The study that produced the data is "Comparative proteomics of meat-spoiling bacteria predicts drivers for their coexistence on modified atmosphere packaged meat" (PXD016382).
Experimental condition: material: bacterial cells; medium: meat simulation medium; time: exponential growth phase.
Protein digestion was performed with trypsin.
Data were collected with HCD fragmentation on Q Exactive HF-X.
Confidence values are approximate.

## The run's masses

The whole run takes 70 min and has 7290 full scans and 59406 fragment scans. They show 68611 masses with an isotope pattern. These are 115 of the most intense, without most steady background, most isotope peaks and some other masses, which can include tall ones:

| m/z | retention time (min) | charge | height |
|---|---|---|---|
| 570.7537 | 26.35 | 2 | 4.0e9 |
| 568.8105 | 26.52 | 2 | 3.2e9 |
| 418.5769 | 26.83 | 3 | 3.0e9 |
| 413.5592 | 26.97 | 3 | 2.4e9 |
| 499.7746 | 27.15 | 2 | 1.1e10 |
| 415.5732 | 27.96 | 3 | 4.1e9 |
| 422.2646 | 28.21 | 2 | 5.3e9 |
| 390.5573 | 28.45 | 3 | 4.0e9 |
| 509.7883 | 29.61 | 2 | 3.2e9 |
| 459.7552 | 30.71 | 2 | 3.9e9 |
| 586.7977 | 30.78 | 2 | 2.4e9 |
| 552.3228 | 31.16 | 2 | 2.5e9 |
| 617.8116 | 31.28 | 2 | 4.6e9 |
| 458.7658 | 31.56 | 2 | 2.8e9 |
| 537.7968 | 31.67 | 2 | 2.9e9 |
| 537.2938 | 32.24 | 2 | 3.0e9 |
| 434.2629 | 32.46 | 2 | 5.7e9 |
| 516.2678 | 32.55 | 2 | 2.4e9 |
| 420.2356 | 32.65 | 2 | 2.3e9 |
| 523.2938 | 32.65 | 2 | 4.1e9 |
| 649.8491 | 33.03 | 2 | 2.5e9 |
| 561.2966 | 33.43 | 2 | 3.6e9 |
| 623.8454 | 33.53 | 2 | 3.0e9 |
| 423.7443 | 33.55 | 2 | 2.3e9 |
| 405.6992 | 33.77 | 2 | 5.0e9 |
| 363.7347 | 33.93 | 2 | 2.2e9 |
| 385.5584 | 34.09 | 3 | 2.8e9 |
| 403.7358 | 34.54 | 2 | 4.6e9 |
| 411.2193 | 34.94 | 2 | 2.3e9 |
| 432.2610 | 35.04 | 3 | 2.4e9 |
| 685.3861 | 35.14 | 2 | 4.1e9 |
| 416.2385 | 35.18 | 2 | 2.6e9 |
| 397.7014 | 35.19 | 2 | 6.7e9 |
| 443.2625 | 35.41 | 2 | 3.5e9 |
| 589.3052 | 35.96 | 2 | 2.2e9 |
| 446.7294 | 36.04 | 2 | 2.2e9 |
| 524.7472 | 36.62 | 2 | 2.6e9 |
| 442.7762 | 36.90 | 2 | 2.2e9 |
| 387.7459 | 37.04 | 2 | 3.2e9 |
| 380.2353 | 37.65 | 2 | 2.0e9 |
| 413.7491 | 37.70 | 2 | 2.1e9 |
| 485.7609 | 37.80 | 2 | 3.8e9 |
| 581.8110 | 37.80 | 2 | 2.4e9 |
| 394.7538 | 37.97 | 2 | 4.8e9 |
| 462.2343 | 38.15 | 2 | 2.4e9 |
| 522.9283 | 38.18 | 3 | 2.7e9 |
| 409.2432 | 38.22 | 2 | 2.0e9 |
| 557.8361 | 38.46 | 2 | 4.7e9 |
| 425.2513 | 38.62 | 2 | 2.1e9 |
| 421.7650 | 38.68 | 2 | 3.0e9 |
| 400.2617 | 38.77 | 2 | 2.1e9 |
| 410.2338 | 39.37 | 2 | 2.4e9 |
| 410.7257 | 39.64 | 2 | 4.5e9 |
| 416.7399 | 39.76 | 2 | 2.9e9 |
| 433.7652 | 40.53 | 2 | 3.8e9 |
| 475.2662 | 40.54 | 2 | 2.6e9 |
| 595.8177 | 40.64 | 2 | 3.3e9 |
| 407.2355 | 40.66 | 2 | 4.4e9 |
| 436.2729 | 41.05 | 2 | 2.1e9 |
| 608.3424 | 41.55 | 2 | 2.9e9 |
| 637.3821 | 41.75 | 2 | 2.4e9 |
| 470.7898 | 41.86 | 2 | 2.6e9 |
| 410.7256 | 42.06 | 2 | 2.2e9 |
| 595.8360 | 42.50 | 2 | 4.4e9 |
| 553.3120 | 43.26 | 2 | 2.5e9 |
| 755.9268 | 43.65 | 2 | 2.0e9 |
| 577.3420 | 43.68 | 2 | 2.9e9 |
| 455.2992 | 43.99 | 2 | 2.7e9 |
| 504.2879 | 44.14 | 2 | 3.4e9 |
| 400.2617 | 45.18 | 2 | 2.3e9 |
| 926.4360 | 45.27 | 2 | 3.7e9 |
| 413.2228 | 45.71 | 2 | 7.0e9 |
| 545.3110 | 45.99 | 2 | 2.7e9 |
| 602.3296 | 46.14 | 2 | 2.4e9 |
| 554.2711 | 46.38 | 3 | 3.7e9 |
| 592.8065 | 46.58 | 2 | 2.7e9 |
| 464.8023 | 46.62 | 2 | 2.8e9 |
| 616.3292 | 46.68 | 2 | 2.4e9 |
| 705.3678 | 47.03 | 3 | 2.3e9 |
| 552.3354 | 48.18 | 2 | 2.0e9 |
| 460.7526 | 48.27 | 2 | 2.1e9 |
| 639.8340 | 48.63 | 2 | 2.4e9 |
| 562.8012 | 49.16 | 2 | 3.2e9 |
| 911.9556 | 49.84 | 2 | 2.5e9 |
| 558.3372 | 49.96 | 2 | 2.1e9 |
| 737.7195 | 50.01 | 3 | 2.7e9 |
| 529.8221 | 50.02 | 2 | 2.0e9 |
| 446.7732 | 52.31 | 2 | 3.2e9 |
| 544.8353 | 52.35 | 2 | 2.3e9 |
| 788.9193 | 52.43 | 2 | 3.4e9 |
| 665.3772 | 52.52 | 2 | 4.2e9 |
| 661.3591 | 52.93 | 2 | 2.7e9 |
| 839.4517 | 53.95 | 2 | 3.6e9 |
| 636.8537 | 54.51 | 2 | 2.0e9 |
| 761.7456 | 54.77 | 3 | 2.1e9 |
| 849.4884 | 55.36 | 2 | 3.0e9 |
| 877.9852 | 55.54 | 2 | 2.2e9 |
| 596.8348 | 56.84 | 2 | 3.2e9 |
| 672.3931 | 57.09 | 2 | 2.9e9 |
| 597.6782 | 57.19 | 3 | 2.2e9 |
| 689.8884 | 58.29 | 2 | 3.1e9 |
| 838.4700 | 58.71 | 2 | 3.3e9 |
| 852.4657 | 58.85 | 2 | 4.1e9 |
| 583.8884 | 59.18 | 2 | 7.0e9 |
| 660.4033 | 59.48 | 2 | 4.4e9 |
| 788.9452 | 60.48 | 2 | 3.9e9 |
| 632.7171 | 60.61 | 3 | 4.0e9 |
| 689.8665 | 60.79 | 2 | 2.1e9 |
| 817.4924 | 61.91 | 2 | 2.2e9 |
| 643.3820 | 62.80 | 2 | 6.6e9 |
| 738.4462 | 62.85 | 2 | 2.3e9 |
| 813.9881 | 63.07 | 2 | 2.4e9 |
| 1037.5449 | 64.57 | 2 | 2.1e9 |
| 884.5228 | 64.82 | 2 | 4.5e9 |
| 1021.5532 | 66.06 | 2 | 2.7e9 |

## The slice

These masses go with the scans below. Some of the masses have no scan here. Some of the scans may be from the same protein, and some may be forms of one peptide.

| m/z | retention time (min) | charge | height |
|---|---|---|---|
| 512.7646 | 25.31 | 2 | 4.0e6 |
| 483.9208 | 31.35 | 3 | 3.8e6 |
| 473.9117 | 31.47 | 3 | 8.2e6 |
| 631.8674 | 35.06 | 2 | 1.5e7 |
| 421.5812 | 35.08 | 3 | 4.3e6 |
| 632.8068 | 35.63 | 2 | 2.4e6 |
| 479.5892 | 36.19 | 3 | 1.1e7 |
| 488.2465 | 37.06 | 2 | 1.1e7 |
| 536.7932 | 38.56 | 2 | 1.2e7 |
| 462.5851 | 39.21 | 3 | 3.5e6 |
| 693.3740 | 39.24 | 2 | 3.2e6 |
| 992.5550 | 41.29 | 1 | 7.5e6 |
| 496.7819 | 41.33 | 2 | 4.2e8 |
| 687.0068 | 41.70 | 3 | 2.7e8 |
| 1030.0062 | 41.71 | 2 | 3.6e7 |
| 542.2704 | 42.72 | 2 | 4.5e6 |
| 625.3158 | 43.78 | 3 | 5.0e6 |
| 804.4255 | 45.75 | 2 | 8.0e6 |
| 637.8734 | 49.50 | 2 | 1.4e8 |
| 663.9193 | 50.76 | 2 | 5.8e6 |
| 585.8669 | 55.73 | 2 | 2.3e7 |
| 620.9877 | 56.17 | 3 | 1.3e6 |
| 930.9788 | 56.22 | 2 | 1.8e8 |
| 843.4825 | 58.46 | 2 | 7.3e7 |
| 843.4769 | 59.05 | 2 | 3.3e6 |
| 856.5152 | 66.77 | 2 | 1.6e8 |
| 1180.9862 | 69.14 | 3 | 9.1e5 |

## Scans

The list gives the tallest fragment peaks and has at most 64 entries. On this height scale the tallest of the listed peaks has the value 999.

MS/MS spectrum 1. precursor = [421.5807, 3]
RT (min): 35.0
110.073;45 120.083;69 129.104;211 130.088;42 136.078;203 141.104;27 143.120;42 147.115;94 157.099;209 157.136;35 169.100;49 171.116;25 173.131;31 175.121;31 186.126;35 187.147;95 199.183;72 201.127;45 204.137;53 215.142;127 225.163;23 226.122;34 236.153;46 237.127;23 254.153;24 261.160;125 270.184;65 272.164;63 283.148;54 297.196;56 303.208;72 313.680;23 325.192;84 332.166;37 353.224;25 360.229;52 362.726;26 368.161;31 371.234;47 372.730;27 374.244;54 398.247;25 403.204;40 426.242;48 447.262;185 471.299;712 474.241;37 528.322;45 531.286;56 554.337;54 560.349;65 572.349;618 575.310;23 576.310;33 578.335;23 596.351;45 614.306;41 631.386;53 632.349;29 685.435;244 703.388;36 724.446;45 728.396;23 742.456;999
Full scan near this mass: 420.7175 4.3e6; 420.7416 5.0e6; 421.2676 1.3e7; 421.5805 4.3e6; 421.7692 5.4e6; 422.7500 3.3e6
Ion assignments:
| m/z | ion |
|---|---|
| 147.115 | y1+ |
| 204.137 | y2+ |
| 261.160 | y3+ |
| 360.229 | y4+ |
| 447.262 | y5+ |
| 560.349 | y6+ |
| 631.386 | y7+ |
| 398.247 | b4+ |
| 632.349 | b6+ |
| 703.388 | b7+ |
| 129.104 | y1-H2O+ |
| 130.088 | y1-NH3+ |
| 186.126 | y2-H2O+ |
| 272.164 | y6-NH3++ |
| 136.078 | Y immonium |
Potential peptides: {"TKPAYAAISVGGK": "confident, 99%"}
Probably mixed in: VGITPAGVK (2+, m/z 421.27): b2+ 157.099, b3+ 270.184, y3+ 303.208, b4+ 371.234, y4+ 374.244, y5+ 471.299, y6+ 572.349, b7+ 596.351, y7+ 685.435, y8+ 742.456

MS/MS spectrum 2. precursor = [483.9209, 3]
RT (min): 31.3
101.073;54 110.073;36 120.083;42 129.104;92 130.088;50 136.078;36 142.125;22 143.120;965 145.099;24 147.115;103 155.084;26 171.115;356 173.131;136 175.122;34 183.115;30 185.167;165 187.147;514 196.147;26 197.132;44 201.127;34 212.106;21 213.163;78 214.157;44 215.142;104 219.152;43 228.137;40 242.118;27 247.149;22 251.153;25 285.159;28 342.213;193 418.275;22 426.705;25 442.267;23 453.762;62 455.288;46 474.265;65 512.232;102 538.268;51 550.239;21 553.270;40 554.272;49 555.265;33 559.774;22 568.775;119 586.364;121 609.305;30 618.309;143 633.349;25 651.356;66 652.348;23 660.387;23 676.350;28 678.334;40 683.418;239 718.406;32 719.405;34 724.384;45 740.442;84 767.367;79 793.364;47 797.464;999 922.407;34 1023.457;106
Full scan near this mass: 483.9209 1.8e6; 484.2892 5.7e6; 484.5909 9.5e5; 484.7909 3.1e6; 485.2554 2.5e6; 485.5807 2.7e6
Ion assignments:
| m/z | ion |
|---|---|
| 147.115 | y1+ |
| 550.239 | y4+ |
| 678.334 | y5+ |
| 793.364 | y6+ |
| 922.407 | y7+ |
| 1023.457 | y8+ |
| 512.232 | y8++ |
| 568.775 | y9++ |
| 618.309 | y10++ |
| 215.142 | b2+ |
| 129.104 | y1-H2O+ |
| 130.088 | y1-NH3+ |
| 559.774 | y9-H2O++ |
| 609.305 | y10-H2O++ |
| 197.132 | b2-H2O+ |
| 187.147 | a2+ |
| 101.073 | Q immonium |
Potential peptides: {"TIVLTEDKQC(cam)DK": "confident, 99%"}

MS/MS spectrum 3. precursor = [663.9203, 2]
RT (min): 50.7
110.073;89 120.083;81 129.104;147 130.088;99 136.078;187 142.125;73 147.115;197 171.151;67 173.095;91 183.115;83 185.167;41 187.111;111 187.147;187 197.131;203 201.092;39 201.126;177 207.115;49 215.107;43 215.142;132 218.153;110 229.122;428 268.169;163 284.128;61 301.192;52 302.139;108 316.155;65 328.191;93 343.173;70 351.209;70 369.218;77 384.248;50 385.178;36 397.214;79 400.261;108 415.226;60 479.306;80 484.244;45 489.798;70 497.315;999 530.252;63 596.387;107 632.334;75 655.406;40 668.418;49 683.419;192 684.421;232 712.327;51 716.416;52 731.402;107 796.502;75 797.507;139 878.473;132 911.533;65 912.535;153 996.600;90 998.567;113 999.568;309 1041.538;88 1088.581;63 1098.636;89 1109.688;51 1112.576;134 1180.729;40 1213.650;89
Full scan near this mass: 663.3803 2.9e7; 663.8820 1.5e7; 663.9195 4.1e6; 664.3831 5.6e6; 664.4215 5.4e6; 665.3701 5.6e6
Ion assignments:
| m/z | ion |
|---|---|
| 147.115 | y1+ |
| 218.153 | y2+ |
| 343.173 | b3+ |
| 668.418 | b6+ |
| 384.248 | b7++ |
| 996.600 | b10+ |
| 1109.688 | b11+ |
| 1180.729 | b12+ |
| 129.104 | y1-H2O+ |
| 130.088 | y1-NH3+ |
| 201.126 | y2-NH3+ |
| 489.798 | b10-H2O++ |
| 655.406 | prec-NH3++ |
Potential peptides: {"RADILVVATGLAK": "fairly confident, 90%"}
Probably mixed in: LDVSDLSVPPGVK (2+, m/z 663.38): b2+ 229.122, b3+ 328.191, y4+ 400.261, b4+ 415.226, y5+ 497.315, b5+ 530.252, y6+ 596.387, y7+ 683.419, y8+ 796.502, y9+ 911.533, y10+ 998.567

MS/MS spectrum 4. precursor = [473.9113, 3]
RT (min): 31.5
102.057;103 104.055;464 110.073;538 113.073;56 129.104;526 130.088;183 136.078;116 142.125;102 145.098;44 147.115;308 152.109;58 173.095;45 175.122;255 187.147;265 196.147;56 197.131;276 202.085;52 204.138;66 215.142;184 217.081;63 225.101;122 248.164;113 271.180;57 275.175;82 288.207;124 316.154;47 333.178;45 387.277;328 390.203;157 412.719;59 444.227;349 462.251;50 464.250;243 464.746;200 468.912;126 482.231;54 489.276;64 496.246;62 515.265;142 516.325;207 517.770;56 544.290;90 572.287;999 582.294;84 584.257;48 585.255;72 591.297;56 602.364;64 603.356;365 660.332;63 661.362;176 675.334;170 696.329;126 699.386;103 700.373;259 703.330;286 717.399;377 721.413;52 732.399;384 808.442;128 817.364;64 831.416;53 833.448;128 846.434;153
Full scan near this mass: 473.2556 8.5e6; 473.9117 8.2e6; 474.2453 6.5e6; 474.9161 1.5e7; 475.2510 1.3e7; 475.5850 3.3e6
Ion assignments:
| m/z | ion |
|---|---|
| 175.122 | y1+ |
| 288.207 | y2+ |
| 387.277 | y3+ |
| 516.325 | y4+ |
| 603.356 | y5+ |
| 717.399 | y6+ |
| 444.227 | b4+ |
| 515.265 | b5+ |
| 572.287 | b6+ |
| 703.330 | b7+ |
| 271.180 | y2-NH3+ |
| 699.386 | y6-H2O+ |
| 700.373 | y6-NH3+ |
| 831.416 | y7-NH3+ |
| 544.290 | a6+ |
| 675.334 | a7+ |
| 316.154 | int. SEV |
| 102.057 | E immonium |
| 104.055 | M immonium |
Potential peptides: {"RTADAGMNSEVIR": "confident, 99%"}

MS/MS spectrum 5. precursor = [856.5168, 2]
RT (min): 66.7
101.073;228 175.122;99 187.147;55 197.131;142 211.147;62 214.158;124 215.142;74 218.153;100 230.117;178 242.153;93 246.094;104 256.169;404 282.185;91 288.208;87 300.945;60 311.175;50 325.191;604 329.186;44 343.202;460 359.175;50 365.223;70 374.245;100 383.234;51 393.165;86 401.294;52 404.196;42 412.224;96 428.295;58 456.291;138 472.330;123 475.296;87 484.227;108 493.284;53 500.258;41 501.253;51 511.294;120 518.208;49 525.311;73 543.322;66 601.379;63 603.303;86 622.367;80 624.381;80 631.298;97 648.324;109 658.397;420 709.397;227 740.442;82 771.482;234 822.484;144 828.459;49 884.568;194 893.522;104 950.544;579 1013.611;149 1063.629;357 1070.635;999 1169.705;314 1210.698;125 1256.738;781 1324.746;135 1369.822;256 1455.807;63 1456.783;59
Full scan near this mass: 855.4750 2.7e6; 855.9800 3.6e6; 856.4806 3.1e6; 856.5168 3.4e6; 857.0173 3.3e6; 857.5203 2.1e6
Ion assignments:
| m/z | ion |
|---|---|
| 175.122 | y1+ |
| 288.208 | y2+ |
| 401.294 | y3+ |
| 472.330 | y4+ |
| 601.379 | y5+ |
| 658.397 | y6+ |
| 771.482 | y7+ |
| 884.568 | y8+ |
| 1013.611 | y9+ |
| 1070.635 | y10+ |
| 1169.705 | y11+ |
| 1256.738 | y12+ |
| 1369.822 | y13+ |
| 215.142 | b2+ |
| 343.202 | b3+ |
| 456.291 | b4+ |
| 543.322 | b5+ |
| 828.459 | b8+ |
| 740.442 | y14-H2O++ |
| 197.131 | b2-H2O+ |
| 325.191 | b3-H2O+ |
| 525.311 | b5-H2O+ |
| 624.381 | b6-H2O+ |
| 187.147 | a2+ |
| 428.295 | a4+ |
| 214.158 | int. QI-CO |
| 230.117 | int. TQ |
| 242.153 | int. QI |
| 311.175 | int. QIS-H2O |
| 329.186 | int. QIS |
| 101.073 | Q immonium |
Potential peptides: {"ITQISVGELLGEAILR": "confident, 99%"}

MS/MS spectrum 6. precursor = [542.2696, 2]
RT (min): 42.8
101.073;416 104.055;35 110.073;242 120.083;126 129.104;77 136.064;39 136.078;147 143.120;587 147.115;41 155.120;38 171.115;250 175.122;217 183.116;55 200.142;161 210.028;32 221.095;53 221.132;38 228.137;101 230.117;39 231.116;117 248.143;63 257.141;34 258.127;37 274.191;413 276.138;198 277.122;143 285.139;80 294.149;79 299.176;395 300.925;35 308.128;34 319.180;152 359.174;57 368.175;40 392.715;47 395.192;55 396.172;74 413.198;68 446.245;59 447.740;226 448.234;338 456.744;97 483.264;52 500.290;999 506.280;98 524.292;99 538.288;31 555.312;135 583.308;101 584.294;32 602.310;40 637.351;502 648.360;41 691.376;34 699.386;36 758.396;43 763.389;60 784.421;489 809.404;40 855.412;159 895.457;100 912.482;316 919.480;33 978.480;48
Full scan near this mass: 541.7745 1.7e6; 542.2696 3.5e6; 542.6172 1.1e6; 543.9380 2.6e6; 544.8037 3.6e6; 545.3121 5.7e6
Ion assignments: nothing assigned
Potential peptides: no reliable match

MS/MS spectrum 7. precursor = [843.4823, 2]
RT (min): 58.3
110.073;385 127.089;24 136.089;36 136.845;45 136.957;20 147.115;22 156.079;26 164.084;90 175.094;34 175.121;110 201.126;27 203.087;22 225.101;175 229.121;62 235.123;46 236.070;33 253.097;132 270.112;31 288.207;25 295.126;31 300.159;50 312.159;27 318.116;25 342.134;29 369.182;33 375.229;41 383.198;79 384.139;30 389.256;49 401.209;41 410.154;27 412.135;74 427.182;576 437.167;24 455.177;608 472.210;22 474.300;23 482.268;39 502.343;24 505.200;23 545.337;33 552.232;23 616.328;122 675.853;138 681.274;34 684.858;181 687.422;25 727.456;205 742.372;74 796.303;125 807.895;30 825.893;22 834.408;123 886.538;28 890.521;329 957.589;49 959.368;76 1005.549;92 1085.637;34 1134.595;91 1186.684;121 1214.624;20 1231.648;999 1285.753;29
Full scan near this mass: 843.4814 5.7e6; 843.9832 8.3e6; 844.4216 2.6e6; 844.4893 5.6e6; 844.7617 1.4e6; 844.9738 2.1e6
Ion assignments:
| m/z | ion |
|---|---|
| 147.115 | y1+ |
| 375.229 | y3+ |
| 474.300 | y4+ |
| 545.337 | y5+ |
| 886.538 | y8+ |
| 1085.637 | y10+ |
| 1186.684 | y11+ |
| 1285.753 | y12+ |
| 229.121 | b2+ |
| 300.159 | b3+ |
| 401.209 | b4+ |
| 383.198 | b4-H2O+ |
| 482.268 | b5-H2O+ |
| 201.126 | a2+ |
Potential peptides: {"LDATVTQADLLAVVEK": "fairly confident, 90%"}

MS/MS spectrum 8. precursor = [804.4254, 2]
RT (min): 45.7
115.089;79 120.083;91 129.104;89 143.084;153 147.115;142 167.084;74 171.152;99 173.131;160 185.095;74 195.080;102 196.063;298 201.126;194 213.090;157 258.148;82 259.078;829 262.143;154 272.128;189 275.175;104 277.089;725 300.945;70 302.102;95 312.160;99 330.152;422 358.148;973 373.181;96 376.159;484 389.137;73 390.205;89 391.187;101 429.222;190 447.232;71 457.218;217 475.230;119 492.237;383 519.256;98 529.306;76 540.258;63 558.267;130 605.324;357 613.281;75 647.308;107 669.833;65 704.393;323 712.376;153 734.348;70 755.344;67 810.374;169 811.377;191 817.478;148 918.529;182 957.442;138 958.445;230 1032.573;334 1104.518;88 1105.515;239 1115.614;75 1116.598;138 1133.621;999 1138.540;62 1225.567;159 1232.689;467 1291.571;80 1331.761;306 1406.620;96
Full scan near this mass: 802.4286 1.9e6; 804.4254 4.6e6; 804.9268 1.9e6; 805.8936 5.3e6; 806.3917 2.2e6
Ion assignments:
| m/z | ion |
|---|---|
| 147.115 | y1+ |
| 262.143 | y2+ |
| 391.187 | y3+ |
| 492.237 | y4+ |
| 605.324 | y5+ |
| 704.393 | y6+ |
| 817.478 | y7+ |
| 918.529 | y8+ |
| 1032.573 | y9+ |
| 1133.621 | y10+ |
| 1232.689 | y11+ |
| 1331.761 | y12+ |
| 277.089 | b2+ |
| 376.159 | b3+ |
| 475.230 | b4+ |
| 129.104 | y1-H2O+ |
| 373.181 | y3-H2O+ |
| 1115.614 | y10-H2O+ |
| 213.090 | b2-CH4SO+ |
| 259.078 | b2-H2O+ |
| 312.160 | b3-CH4SO+ |
| 358.148 | b3-H2O+ |
| 457.218 | b4-H2O+ |
| 558.267 | b5-H2O+ |
| 447.232 | a4+ |
Potential peptides: {"EM(ox)VVTNTIVLTEDK": "confident, 99%"}
Probably mixed in: LSDGEFFYQEDQK (2+, m/z 803.37): b2+ 201.126, y2+ 275.175, y3+ 390.205, y5+ 647.308, y6+ 810.374, y7+ 957.442, y8+ 1104.518

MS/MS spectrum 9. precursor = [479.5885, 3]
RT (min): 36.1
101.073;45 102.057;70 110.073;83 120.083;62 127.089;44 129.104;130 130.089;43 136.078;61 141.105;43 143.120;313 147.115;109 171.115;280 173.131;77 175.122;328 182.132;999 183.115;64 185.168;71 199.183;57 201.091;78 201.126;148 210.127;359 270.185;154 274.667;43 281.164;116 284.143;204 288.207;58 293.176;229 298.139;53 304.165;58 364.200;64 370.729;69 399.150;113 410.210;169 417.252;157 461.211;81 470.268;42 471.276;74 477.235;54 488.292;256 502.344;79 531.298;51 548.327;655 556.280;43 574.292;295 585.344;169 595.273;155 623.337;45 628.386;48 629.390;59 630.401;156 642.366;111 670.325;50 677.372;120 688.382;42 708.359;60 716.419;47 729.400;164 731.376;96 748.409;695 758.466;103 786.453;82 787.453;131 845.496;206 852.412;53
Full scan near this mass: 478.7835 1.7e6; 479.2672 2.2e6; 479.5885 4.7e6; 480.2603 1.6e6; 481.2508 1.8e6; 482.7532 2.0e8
Ion assignments:
| m/z | ion |
|---|---|
| 175.122 | y1+ |
| 304.165 | y2+ |
| 417.252 | y3+ |
| 488.292 | y4+ |
| 585.344 | y5+ |
| 293.176 | y5++ |
| 642.366 | y6+ |
| 729.400 | y7+ |
| 471.276 | y9++ |
| 399.150 | b3+ |
| 595.273 | b5+ |
| 298.139 | b5++ |
| 708.359 | b6+ |
| 852.412 | b8+ |
| 102.057 | E immonium |
| 110.073 | H immonium |
Potential peptides: {"C(cam)THPVLSGPAIER": "fairly confident, 95%", "C(cam)THPVLSGPALER": "doubtful, 5%"}

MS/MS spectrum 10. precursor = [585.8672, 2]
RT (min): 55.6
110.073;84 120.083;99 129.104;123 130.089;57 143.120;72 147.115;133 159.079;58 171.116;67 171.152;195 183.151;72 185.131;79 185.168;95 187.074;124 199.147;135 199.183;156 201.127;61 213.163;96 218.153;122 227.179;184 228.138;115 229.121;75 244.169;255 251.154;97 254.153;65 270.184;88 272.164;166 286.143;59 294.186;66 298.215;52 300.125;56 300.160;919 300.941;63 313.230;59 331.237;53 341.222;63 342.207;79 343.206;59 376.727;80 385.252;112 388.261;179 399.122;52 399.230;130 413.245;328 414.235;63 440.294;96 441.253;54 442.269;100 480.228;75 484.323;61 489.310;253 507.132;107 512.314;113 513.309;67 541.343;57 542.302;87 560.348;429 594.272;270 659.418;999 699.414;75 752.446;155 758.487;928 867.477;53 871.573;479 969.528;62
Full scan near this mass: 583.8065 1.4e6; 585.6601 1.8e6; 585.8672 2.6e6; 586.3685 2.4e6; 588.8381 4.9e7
Against scan 3, this peptide measures about 156.11 Da lighter. Recurring here: scan 3's y1+ and y2+. Shifted by that mass: scan 3's b6+ to 512.314 (b5+ here).
Ion assignments:
| m/z | ion |
|---|---|
| 147.115 | y1+ |
| 218.153 | y2+ |
| 331.237 | y3+ |
| 388.261 | y4+ |
| 489.310 | y5+ |
| 560.348 | y6+ |
| 659.418 | y7+ |
| 758.487 | y8+ |
| 871.573 | y9+ |
| 187.074 | b2+ |
| 300.160 | b3+ |
| 413.245 | b4+ |
| 512.314 | b5+ |
| 129.104 | y1-H2O+ |
| 130.089 | y1-NH3+ |
| 201.127 | y2-NH3+ |
| 313.230 | y3-H2O+ |
| 484.323 | y10-NH3++ |
| 541.343 | y11-H2O++ |
| 159.079 | a2+ |
| 272.164 | a3+ |
| 385.252 | a4+ |
| 143.120 | int. VA-CO |
| 171.116 | int. VA |
| 171.152 | int. VV-CO |
| 185.131 | int. LA |
| 185.168 | int. LV-CO |
| 199.147 | int. VV |
| 199.183 | int. IL-CO |
| 213.163 | int. LV |
| 227.179 | int. IL |
| 229.121 | int. DI |
| 270.184 | int. VVA |
| 342.207 | int. DIL |
Potential peptides: {"ADILVVATGLAK": "confident, 99%"}

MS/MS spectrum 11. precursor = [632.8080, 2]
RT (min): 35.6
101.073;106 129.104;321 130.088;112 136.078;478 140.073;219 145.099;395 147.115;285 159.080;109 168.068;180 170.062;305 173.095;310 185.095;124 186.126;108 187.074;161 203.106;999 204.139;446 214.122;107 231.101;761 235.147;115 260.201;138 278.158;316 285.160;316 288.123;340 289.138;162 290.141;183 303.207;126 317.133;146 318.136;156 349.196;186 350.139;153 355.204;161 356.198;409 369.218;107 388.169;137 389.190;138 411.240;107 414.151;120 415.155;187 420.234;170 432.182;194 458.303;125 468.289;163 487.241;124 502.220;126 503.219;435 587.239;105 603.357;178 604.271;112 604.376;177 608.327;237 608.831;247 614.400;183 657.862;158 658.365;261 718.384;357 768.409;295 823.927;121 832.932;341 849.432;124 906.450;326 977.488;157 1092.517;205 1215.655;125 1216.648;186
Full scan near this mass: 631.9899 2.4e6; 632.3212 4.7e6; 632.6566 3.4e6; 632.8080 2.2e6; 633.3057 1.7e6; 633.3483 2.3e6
Ion assignments:
| m/z | ion |
|---|---|
| 603.357 | y5+ |
| 718.384 | y6+ |
| 849.432 | y7+ |
| 906.450 | y8+ |
| 977.488 | y9+ |
| 1092.517 | y10+ |
| 173.095 | b2+ |
| 288.123 | b3+ |
| 145.099 | a2+ |
Potential peptides: {"TADAGMN(deam)SEVIR": "leaning, 75%"}

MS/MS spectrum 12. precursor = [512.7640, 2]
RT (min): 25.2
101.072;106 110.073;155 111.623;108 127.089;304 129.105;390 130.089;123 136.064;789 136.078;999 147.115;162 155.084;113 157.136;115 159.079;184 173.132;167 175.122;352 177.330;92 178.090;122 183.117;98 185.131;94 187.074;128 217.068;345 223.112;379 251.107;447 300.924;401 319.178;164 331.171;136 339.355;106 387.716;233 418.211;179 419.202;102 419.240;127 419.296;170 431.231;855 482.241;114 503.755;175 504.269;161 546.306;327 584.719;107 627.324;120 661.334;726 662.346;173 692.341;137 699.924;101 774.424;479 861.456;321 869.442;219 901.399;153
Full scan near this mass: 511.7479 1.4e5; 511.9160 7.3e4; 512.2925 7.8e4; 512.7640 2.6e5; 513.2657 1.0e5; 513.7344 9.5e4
Ion assignments:
| m/z | ion |
|---|---|
| 175.122 | y1+ |
| 418.211 | y3+ |
| 546.306 | y4+ |
| 661.334 | y5+ |
| 331.171 | y5++ |
| 774.424 | y6+ |
| 387.716 | y6++ |
| 861.456 | y7+ |
| 431.231 | y7++ |
| 251.107 | b2+ |
| 223.112 | a2+ |
| 503.755 | prec-H2O++ |
| 136.078 | Y immonium |
Potential peptides: {"YSLDKNER": "confident, 99%"}

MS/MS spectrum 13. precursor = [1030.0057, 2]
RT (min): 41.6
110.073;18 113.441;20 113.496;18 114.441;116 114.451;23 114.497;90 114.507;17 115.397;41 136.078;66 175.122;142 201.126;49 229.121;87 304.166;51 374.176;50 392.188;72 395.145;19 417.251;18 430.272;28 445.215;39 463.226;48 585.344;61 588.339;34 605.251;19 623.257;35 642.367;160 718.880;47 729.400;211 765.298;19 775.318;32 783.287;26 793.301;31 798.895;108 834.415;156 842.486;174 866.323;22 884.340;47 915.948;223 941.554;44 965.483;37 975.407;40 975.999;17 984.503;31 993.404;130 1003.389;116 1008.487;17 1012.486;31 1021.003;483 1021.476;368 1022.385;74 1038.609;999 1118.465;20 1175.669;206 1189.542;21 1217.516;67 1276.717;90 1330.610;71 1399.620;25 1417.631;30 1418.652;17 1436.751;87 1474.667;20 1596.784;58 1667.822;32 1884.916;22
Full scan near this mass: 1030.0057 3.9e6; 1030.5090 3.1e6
Relative to scan 9, the neutral mass is about 622.25 Da heavier. The peaks in common include that scan's y1+, y2+, y3+, y5+, y6+ and y7+. Shifted by that mass: that scan's b5+ to 1217.516 (b10+ here), b6+ to 1330.610 (b11+ here), b8+ to 1474.667 (b13+ here).
Ion assignments:
| m/z | ion |
|---|---|
| 175.122 | y1+ |
| 304.166 | y2+ |
| 417.251 | y3+ |
| 585.344 | y5+ |
| 642.367 | y6+ |
| 729.400 | y7+ |
| 842.486 | y8+ |
| 941.554 | y9+ |
| 1038.609 | y10+ |
| 1175.669 | y11+ |
| 588.339 | y11++ |
| 1276.717 | y12+ |
| 1436.751 | y13+ |
| 718.880 | y13++ |
| 1596.784 | y14+ |
| 798.895 | y14++ |
| 1667.822 | y15+ |
| 834.415 | y15++ |
| 915.948 | y16++ |
| 965.483 | y17++ |
| 229.121 | b2+ |
| 392.188 | b3+ |
| 463.226 | b4+ |
| 623.257 | b5+ |
| 783.287 | b6+ |
| 884.340 | b7+ |
| 1118.465 | b9+ |
| 1217.516 | b10+ |
| 1330.610 | b11+ |
| 1417.631 | b12+ |
| 1474.667 | b13+ |
| 374.176 | b3-H2O+ |
| 445.215 | b4-H2O+ |
| 605.251 | b5-H2O+ |
| 866.323 | b7-H2O+ |
| 1003.389 | b8-H2O+ |
| 201.126 | a2+ |
| 1021.003 | prec-H2O++ |
| 395.145 | int. YAC(cam) |
| 110.073 | H immonium |
| 136.078 | Y immonium |
Potential peptides: {"EVYAC(cam)C(cam)THPVLSGPAIER": "confident, 98%"}

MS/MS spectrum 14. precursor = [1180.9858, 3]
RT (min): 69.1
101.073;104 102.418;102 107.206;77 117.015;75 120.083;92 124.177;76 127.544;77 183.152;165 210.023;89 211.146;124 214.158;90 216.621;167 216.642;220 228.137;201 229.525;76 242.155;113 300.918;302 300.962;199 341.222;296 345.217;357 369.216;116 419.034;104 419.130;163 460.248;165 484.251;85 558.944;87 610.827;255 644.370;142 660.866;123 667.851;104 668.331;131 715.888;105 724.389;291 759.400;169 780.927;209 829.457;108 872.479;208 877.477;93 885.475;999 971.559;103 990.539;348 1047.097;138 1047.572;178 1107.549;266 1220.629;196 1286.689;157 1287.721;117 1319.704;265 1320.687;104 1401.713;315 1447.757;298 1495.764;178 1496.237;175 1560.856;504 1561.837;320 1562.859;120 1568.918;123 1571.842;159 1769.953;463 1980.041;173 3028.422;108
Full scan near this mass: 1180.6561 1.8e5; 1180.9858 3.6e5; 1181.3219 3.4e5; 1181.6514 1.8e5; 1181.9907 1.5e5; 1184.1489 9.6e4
Ion assignments:
| m/z | ion |
|---|---|
| 345.217 | y3+ |
| 460.248 | y4+ |
| 644.370 | y6+ |
| 759.400 | y7+ |
| 872.479 | y8+ |
| 971.559 | y9+ |
| 1286.689 | y12+ |
| 1401.713 | y13+ |
| 1571.842 | y15+ |
| 1769.953 | y17+ |
| 885.475 | y17++ |
| 1980.041 | y19+ |
| 990.539 | y19++ |
| 1047.097 | y20++ |
| 228.137 | b2+ |
| 1107.549 | b10+ |
| 1220.629 | b11+ |
| 610.827 | b11++ |
| 1319.704 | b12+ |
| 1447.757 | b13+ |
| 724.389 | b13++ |
| 1560.856 | b14+ |
| 780.927 | b14++ |
| 829.457 | b15++ |
| 715.888 | b13-NH3++ |
| 877.477 | b16-NH3++ |
| 183.152 | int. LP-CO |
| 211.146 | int. LP |
| 341.222 | int. LVQ |
| 369.216 | int. LPTG |
| 101.073 | Q immonium |
Potential peptides: {"LNQDETVHGILVQLPLPTGIDSDLVLDAIDPTK via the M+1 peak": "confident, 99%"}

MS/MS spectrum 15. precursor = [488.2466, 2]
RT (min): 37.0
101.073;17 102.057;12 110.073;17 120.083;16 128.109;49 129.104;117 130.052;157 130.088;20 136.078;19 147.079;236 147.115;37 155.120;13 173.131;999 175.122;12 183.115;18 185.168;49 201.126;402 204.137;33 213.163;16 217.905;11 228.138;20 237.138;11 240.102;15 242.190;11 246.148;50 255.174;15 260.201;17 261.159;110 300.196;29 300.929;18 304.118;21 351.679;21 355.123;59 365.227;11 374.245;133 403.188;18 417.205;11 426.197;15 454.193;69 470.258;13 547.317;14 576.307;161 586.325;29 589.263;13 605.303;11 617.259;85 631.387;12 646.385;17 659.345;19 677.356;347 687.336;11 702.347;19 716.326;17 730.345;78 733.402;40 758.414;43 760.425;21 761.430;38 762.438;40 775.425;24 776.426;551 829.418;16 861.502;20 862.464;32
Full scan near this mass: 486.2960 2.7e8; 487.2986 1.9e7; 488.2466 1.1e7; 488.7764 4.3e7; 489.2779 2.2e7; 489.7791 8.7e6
Ion assignments:
| m/z | ion |
|---|---|
| 147.079 | y1+ |
| 246.148 | y2+ |
| 355.123 | b3+ |
| 454.193 | b4+ |
| 617.259 | b5+ |
| 730.345 | b6+ |
| 829.418 | b7+ |
| 130.052 | y1-NH3+ |
| 228.138 | y2-H2O+ |
| 426.197 | a4+ |
| 589.263 | a5+ |
| 702.347 | a6+ |
| 101.073 | Q immonium |
| 110.073 | H immonium |
| 136.078 | Y immonium |
Potential peptides: {"GC(cam)HVYIVQ": "confident, 99%"}

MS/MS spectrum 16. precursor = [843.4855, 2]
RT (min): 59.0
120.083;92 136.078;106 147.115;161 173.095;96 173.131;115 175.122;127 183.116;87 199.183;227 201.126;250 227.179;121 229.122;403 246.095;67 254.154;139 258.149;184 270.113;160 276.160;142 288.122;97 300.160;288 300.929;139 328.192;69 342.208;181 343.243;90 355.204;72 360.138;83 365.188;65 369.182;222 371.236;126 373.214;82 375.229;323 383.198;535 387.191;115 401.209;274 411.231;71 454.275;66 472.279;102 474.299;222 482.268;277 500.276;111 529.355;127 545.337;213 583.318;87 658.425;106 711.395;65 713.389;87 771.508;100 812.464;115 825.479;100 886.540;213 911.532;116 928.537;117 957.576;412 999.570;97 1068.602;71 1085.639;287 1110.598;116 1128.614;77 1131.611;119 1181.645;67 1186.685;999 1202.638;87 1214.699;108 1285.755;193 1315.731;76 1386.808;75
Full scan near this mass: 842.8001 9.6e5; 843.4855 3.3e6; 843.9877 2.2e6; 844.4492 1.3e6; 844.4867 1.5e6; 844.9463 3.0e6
The same precursor as scan 7. Shared peaks include scan 7's y1+, y3+, y4+, y5+, y8+, y10+, y11+ and y12+.
Ion assignments:
| m/z | ion |
|---|---|
| 147.115 | y1+ |
| 276.160 | y2+ |
| 375.229 | y3+ |
| 474.299 | y4+ |
| 545.337 | y5+ |
| 658.425 | y6+ |
| 771.508 | y7+ |
| 886.540 | y8+ |
| 957.576 | y9+ |
| 1085.639 | y10+ |
| 1186.685 | y11+ |
| 1285.755 | y12+ |
| 1386.808 | y13+ |
| 229.122 | b2+ |
| 300.160 | b3+ |
| 401.209 | b4+ |
| 500.276 | b5+ |
| 258.149 | y2-H2O+ |
| 1068.602 | y10-NH3+ |
| 383.198 | b4-H2O+ |
| 482.268 | b5-H2O+ |
| 583.318 | b6-H2O+ |
| 201.126 | a2+ |
| 373.214 | a4+ |
| 173.095 | int. AT |
| 199.183 | int. LL-CO |
| 227.179 | int. LL |
| 270.113 | int. DAT-H2O |
| 288.122 | int. DAT |
| 328.192 | int. VVE |
| 342.208 | int. DLL |
| 387.191 | int. DATV |
Potential peptides: {"LDATVTQADLLAVVEK": "confident, 99%"}

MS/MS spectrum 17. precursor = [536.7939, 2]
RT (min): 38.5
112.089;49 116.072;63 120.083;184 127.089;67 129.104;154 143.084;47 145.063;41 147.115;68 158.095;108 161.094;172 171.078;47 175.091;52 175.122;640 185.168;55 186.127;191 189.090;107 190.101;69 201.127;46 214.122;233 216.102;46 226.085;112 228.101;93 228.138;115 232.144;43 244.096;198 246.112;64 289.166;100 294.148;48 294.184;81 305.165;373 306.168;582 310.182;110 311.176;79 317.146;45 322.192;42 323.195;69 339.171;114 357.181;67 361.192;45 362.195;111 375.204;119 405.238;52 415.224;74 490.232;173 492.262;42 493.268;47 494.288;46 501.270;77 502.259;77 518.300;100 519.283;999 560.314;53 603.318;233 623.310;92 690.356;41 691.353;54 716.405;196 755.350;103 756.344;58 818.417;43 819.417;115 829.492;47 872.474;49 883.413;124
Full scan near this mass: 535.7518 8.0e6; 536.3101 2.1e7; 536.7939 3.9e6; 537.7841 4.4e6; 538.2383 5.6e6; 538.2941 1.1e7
Ion assignments:
| m/z | ion |
|---|---|
| 147.115 | y1+ |
| 375.204 | y4+ |
| 490.232 | y5+ |
| 603.318 | y6+ |
| 716.405 | y7+ |
| 829.492 | y8+ |
| 244.096 | b2+ |
| 357.181 | b3+ |
| 129.104 | y1-H2O+ |
| 226.085 | b2-H2O+ |
| 339.171 | b3-H2O+ |
| 216.102 | a2+ |
Potential peptides: {"ENILIDGGNK": "confident, 99%"}

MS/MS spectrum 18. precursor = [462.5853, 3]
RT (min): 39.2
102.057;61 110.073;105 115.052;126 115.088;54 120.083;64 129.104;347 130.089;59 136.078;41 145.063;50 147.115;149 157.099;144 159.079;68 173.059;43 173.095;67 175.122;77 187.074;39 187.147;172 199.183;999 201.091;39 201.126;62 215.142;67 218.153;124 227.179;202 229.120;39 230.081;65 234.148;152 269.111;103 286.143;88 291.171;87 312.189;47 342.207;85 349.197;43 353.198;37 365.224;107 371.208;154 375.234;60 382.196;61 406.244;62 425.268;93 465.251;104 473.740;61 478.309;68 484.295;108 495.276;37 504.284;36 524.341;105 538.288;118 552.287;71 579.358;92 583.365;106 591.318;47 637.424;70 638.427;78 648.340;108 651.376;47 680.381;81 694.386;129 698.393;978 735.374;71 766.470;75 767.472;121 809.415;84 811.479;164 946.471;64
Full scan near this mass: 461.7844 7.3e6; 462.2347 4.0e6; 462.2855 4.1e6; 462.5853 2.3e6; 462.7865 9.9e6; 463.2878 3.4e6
Ion assignments:
| m/z | ion |
|---|---|
| 147.115 | y1+ |
| 234.148 | y2+ |
| 291.171 | y3+ |
| 504.284 | y5+ |
| 591.318 | y6+ |
| 648.340 | y7+ |
| 735.374 | y8+ |
| 269.111 | b2+ |
| 382.196 | b3+ |
| 538.288 | b5+ |
| 651.376 | b6+ |
| 129.104 | y1-H2O+ |
| 130.089 | y1-NH3+ |
| 110.073 | H immonium |
Potential peptides: {"MHIVGLSGSNVGSK": "confident, 99%"}
Probably mixed in: GGDDTLFAK (2+, m/z 462.23): b2+ 115.052, y2+ 218.153, b3+ 230.081, y3+ 365.224, y4+ 478.309, y5+ 579.358, y6+ 694.386, y7+ 809.415

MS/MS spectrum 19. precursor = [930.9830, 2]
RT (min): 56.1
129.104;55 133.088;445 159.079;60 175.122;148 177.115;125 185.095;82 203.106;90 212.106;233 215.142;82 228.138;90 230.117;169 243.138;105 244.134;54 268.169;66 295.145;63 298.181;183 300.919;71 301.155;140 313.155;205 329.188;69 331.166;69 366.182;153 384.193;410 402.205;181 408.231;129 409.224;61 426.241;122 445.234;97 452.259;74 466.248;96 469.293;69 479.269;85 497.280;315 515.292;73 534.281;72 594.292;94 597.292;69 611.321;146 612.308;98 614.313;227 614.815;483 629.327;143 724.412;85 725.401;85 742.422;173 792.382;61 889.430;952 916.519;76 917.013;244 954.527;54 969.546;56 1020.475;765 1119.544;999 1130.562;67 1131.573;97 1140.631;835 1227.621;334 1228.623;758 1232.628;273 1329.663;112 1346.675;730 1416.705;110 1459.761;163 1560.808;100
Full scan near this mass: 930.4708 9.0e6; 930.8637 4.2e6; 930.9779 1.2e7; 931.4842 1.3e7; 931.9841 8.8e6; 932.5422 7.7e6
Ion assignments:
| m/z | ion |
|---|---|
| 175.122 | y1+ |
| 409.224 | y3+ |
| 466.248 | y4+ |
| 792.382 | y6+ |
| 889.430 | y7+ |
| 1020.475 | y8+ |
| 1119.544 | y9+ |
| 1346.675 | y11+ |
| 1459.761 | y12+ |
| 1560.808 | y13+ |
| 159.079 | b2+ |
| 230.117 | b3+ |
| 301.155 | b4+ |
| 402.205 | b5+ |
| 515.292 | b6+ |
| 742.422 | b8+ |
| 1329.663 | y11-NH3+ |
| 212.106 | b3-H2O+ |
| 384.193 | b5-H2O+ |
| 497.280 | b6-H2O+ |
| 611.321 | b7-H2O+ |
| 612.308 | b7-NH3+ |
| 724.412 | b8-H2O+ |
| 725.401 | b8-NH3+ |
| 954.527 | b10-H2O+ |
| 215.142 | int. TI |
| 228.138 | int. IN |
| 244.134 | int. AAT |
| 329.188 | int. TIN |
| 331.166 | int. SAAT |
Potential peptides: {"ASAATINIVMPYYGYAR": "confident, 99%"}
Probably mixed in: TTLESTPPELAADIMDR (2+, m/z 930.47): b2+ 203.106, b4+ 445.234, y4+ 534.281, y10+ 1130.562, y11+ 1227.621

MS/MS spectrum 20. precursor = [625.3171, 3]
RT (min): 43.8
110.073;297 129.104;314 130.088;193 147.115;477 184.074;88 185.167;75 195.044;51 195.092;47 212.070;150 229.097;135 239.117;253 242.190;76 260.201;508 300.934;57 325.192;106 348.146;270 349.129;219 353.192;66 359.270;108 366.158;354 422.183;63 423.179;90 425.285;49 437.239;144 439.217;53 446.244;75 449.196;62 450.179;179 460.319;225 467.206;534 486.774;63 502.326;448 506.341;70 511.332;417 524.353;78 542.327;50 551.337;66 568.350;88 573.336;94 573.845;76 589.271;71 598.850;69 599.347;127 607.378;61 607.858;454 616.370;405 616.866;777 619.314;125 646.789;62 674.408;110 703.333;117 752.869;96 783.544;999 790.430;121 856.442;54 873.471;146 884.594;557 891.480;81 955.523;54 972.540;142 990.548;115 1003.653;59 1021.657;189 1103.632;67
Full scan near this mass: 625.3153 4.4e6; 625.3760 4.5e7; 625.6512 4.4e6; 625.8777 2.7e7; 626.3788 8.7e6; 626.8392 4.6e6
Ion assignments:
| m/z | ion |
|---|---|
| 147.115 | y1+ |
| 589.271 | y10++ |
| 646.789 | y11++ |
| 703.333 | y12++ |
| 752.869 | y13++ |
| 129.104 | y1-H2O+ |
| 130.088 | y1-NH3+ |
| 239.117 | b3-H2O+ |
| 353.192 | b4-NH3+ |
| 619.314 | prec-H2O+++ |
Potential peptides: {"QGAIVIDVGMDRDENNK": "fairly confident, 90%"}
Probably mixed in: NNHTPLITVLK (2+, m/z 625.38): b2+ 229.097, y2+ 260.201, y3+ 359.270, b3+ 366.158, y4+ 460.319, b4+ 467.206, y7+ 783.544, b7+ 790.430, y8+ 884.594, b8+ 891.480, b9+ 990.548, y9+ 1021.657, b10+ 1103.632

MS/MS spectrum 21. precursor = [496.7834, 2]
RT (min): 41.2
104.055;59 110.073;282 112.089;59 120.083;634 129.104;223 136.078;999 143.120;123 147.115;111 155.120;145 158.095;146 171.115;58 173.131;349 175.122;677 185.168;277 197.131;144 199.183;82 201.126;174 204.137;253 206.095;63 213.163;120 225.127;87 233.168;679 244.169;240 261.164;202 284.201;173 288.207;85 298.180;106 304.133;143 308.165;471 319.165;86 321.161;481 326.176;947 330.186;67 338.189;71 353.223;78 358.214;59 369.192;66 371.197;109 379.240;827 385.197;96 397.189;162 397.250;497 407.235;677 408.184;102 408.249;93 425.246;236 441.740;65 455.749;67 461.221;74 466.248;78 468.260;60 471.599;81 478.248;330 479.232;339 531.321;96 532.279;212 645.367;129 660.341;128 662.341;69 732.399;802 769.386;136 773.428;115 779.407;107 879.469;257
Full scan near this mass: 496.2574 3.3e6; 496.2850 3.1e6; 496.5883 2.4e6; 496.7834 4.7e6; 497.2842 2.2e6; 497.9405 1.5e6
Ion assignments:
| m/z | ion |
|---|---|
| 147.115 | y1+ |
| 244.169 | y2+ |
| 358.214 | y3+ |
| 532.279 | y5+ |
| 645.367 | y6+ |
| 732.399 | y7+ |
| 879.469 | y8+ |
| 261.164 | b2+ |
| 129.104 | y1-H2O+ |
| 330.186 | b3-H2O+ |
| 233.168 | a2+ |
| 120.083 | F immonium |
Potential peptides: {"IFSLSSNPK": "confident, 99%"}

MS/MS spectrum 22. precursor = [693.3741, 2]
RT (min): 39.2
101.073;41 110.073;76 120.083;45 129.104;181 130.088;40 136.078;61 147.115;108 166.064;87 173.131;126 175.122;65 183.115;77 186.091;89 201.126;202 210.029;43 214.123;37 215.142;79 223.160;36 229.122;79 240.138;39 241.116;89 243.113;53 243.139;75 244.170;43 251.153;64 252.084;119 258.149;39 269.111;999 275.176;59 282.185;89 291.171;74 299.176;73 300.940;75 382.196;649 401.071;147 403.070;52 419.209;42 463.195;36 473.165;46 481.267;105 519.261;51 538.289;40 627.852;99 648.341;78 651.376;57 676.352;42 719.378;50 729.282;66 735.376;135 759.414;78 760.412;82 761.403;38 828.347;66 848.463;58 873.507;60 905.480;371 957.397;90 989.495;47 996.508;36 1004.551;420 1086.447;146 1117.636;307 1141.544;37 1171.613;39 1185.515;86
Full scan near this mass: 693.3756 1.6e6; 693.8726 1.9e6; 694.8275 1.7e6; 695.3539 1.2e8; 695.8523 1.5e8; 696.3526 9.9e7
The same neutral mass as scan 18, in a different charge state and at about the same time. Shared peaks include scan 18's b2+, b3+, b5+, b6+, y1+, y3+, y7+ and y8+.
Ion assignments:
| m/z | ion |
|---|---|
| 147.115 | y1+ |
| 291.171 | y3+ |
| 648.341 | y7+ |
| 735.376 | y8+ |
| 848.463 | y9+ |
| 905.480 | y10+ |
| 1004.551 | y11+ |
| 1117.636 | y12+ |
| 627.852 | y13++ |
| 269.111 | b2+ |
| 382.196 | b3+ |
| 481.267 | b4+ |
| 538.289 | b5+ |
| 651.376 | b6+ |
| 996.508 | b10+ |
| 129.104 | y1-H2O+ |
| 130.088 | y1-NH3+ |
| 241.116 | a2+ |
| 173.131 | int. LS-CO |
| 183.115 | int. LS-H2O |
| 201.126 | int. LS |
| 214.123 | int. NV |
| 223.160 | int. HI-CO |
| 240.138 | int. GLS-H2O |
| 251.153 | int. HI |
| 258.149 | int. GLS |
| 110.073 | H immonium |
Potential peptides: {"MHIVGLSGSNVGSK": "confident, 99%"}

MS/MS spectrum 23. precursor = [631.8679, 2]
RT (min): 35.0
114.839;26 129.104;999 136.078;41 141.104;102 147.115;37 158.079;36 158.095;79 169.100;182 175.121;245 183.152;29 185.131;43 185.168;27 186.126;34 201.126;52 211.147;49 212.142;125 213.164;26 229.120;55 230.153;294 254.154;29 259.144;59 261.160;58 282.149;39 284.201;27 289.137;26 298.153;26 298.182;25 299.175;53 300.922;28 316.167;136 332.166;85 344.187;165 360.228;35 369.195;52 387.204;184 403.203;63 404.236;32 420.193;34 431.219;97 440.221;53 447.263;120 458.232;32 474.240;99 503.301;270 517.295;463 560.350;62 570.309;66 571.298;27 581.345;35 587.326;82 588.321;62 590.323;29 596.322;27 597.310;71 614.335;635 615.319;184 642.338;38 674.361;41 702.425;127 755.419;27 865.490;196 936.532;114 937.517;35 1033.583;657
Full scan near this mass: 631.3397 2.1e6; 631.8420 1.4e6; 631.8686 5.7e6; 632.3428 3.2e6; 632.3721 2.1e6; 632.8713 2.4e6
Same neutral mass as scan 1, at another charge and at about the same time. Recurring here: that scan's y1+, y3+, y4+, y5+ and y6+.
Ion assignments:
| m/z | ion |
|---|---|
| 147.115 | y1+ |
| 261.160 | y3+ |
| 360.228 | y4+ |
| 447.263 | y5+ |
| 560.350 | y6+ |
| 702.425 | y8+ |
| 865.490 | y9+ |
| 936.532 | y10+ |
| 1033.583 | y11+ |
| 517.295 | y11++ |
| 581.345 | y12++ |
| 230.153 | b2+ |
| 129.104 | y1-H2O+ |
| 186.126 | y2-H2O+ |
| 212.142 | b2-H2O+ |
| 614.335 | b6-H2O+ |
| 615.319 | b6-NH3+ |
| 141.104 | int. PA-CO |
| 169.100 | int. PA |
| 185.131 | int. AI |
| 201.126 | int. IS |
| 332.166 | int. PAY |
| 403.203 | int. PAYA |
| 474.240 | int. PAYAA |
| 587.326 | int. PAYAAI |
| 136.078 | Y immonium |
Potential peptides: {"TKPAYAAISVGGK": "confident, 99%"}

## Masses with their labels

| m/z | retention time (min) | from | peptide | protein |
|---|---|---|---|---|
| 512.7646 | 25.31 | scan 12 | YSLDKNER | Magnesium transporter CorA (A0A1D2L4P8) |
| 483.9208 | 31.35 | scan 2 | TIVLTEDKQC(cam)DK | prs |
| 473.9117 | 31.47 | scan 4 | RTADAGMNSEVIR | folD |
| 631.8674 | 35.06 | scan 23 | TKPAYAAISVGGK | MBL fold metallo-hydrolase (A0A1D2LHJ4) |
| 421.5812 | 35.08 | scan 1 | TKPAYAAISVGGK | MBL fold metallo-hydrolase (A0A1D2LHJ4) |
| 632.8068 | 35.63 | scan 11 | TADAGMN(deam)SEVIR (uncertain) | folD, if the peptide is right |
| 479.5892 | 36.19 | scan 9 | C(cam)THPVLSGPAIER | prs |
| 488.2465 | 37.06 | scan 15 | GC(cam)HVYIVQ | prs |
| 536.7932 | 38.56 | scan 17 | ENILIDGGNK | MBL fold metallo-hydrolase (A0A1D2LHJ4) |
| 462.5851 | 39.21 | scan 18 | MHIVGLSGSNVGSK | NAD(P)H-dependent oxidoreductase (A0A1D2KBC5) |
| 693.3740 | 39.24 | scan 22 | MHIVGLSGSNVGSK | NAD(P)H-dependent oxidoreductase (A0A1D2KBC5) |
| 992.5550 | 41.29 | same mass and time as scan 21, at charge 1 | IFSLSSNPK | prs |
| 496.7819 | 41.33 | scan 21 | IFSLSSNPK | prs |
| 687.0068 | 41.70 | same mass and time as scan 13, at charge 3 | EVYAC(cam)C(cam)THPVLSGPAIER | prs |
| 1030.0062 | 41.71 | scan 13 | EVYAC(cam)C(cam)THPVLSGPAIER | prs |
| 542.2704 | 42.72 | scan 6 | unknown | - |
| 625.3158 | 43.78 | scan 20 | QGAIVIDVGMDRDENNK | folD |
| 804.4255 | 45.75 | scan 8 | EM(ox)VVTNTIVLTEDK | prs |
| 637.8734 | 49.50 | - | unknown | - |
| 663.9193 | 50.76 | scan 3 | RADILVVATGLAK | folD |
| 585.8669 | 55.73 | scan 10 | ADILVVATGLAK | folD |
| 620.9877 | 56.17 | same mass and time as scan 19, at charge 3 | ASAATINIVMPYYGYAR | prs |
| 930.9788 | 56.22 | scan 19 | ASAATINIVMPYYGYAR | prs |
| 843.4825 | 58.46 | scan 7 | LDATVTQADLLAVVEK | folD |
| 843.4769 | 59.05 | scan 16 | LDATVTQADLLAVVEK | folD |
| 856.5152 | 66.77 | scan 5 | ITQISVGELLGEAILR | prs |
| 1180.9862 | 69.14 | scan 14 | LNQDETVHGILVQLPLPTGIDSDLVLDAIDPTK via the M+1 peak | folD |

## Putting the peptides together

- Scans 1, 17 and 23: 2 peptides of MBL fold metallo-hydrolase (CNY62_11615, A0A1D2LHJ4). These scans cover residues 49-58 and 223-235 of its 279 residues.
- Scans 2, 5, 8, 9, 13, 15, 19 and 21: 8 peptides of Ribose-phosphate pyrophosphokinase (prs, A0A1D2M0D6). These scans cover residues 12-20, 56-63, 86-102, 248-265 and 273-306 of its 318 residues.
- Scans 3, 4, 7, 10, 14, 16 and 20: 6 peptides of Bifunctional protein FolD (folD, A0A1D2L758). These scans cover residues 56-117, 201-213 and 222-238 of its 283 residues. Scan 11 may belong here too.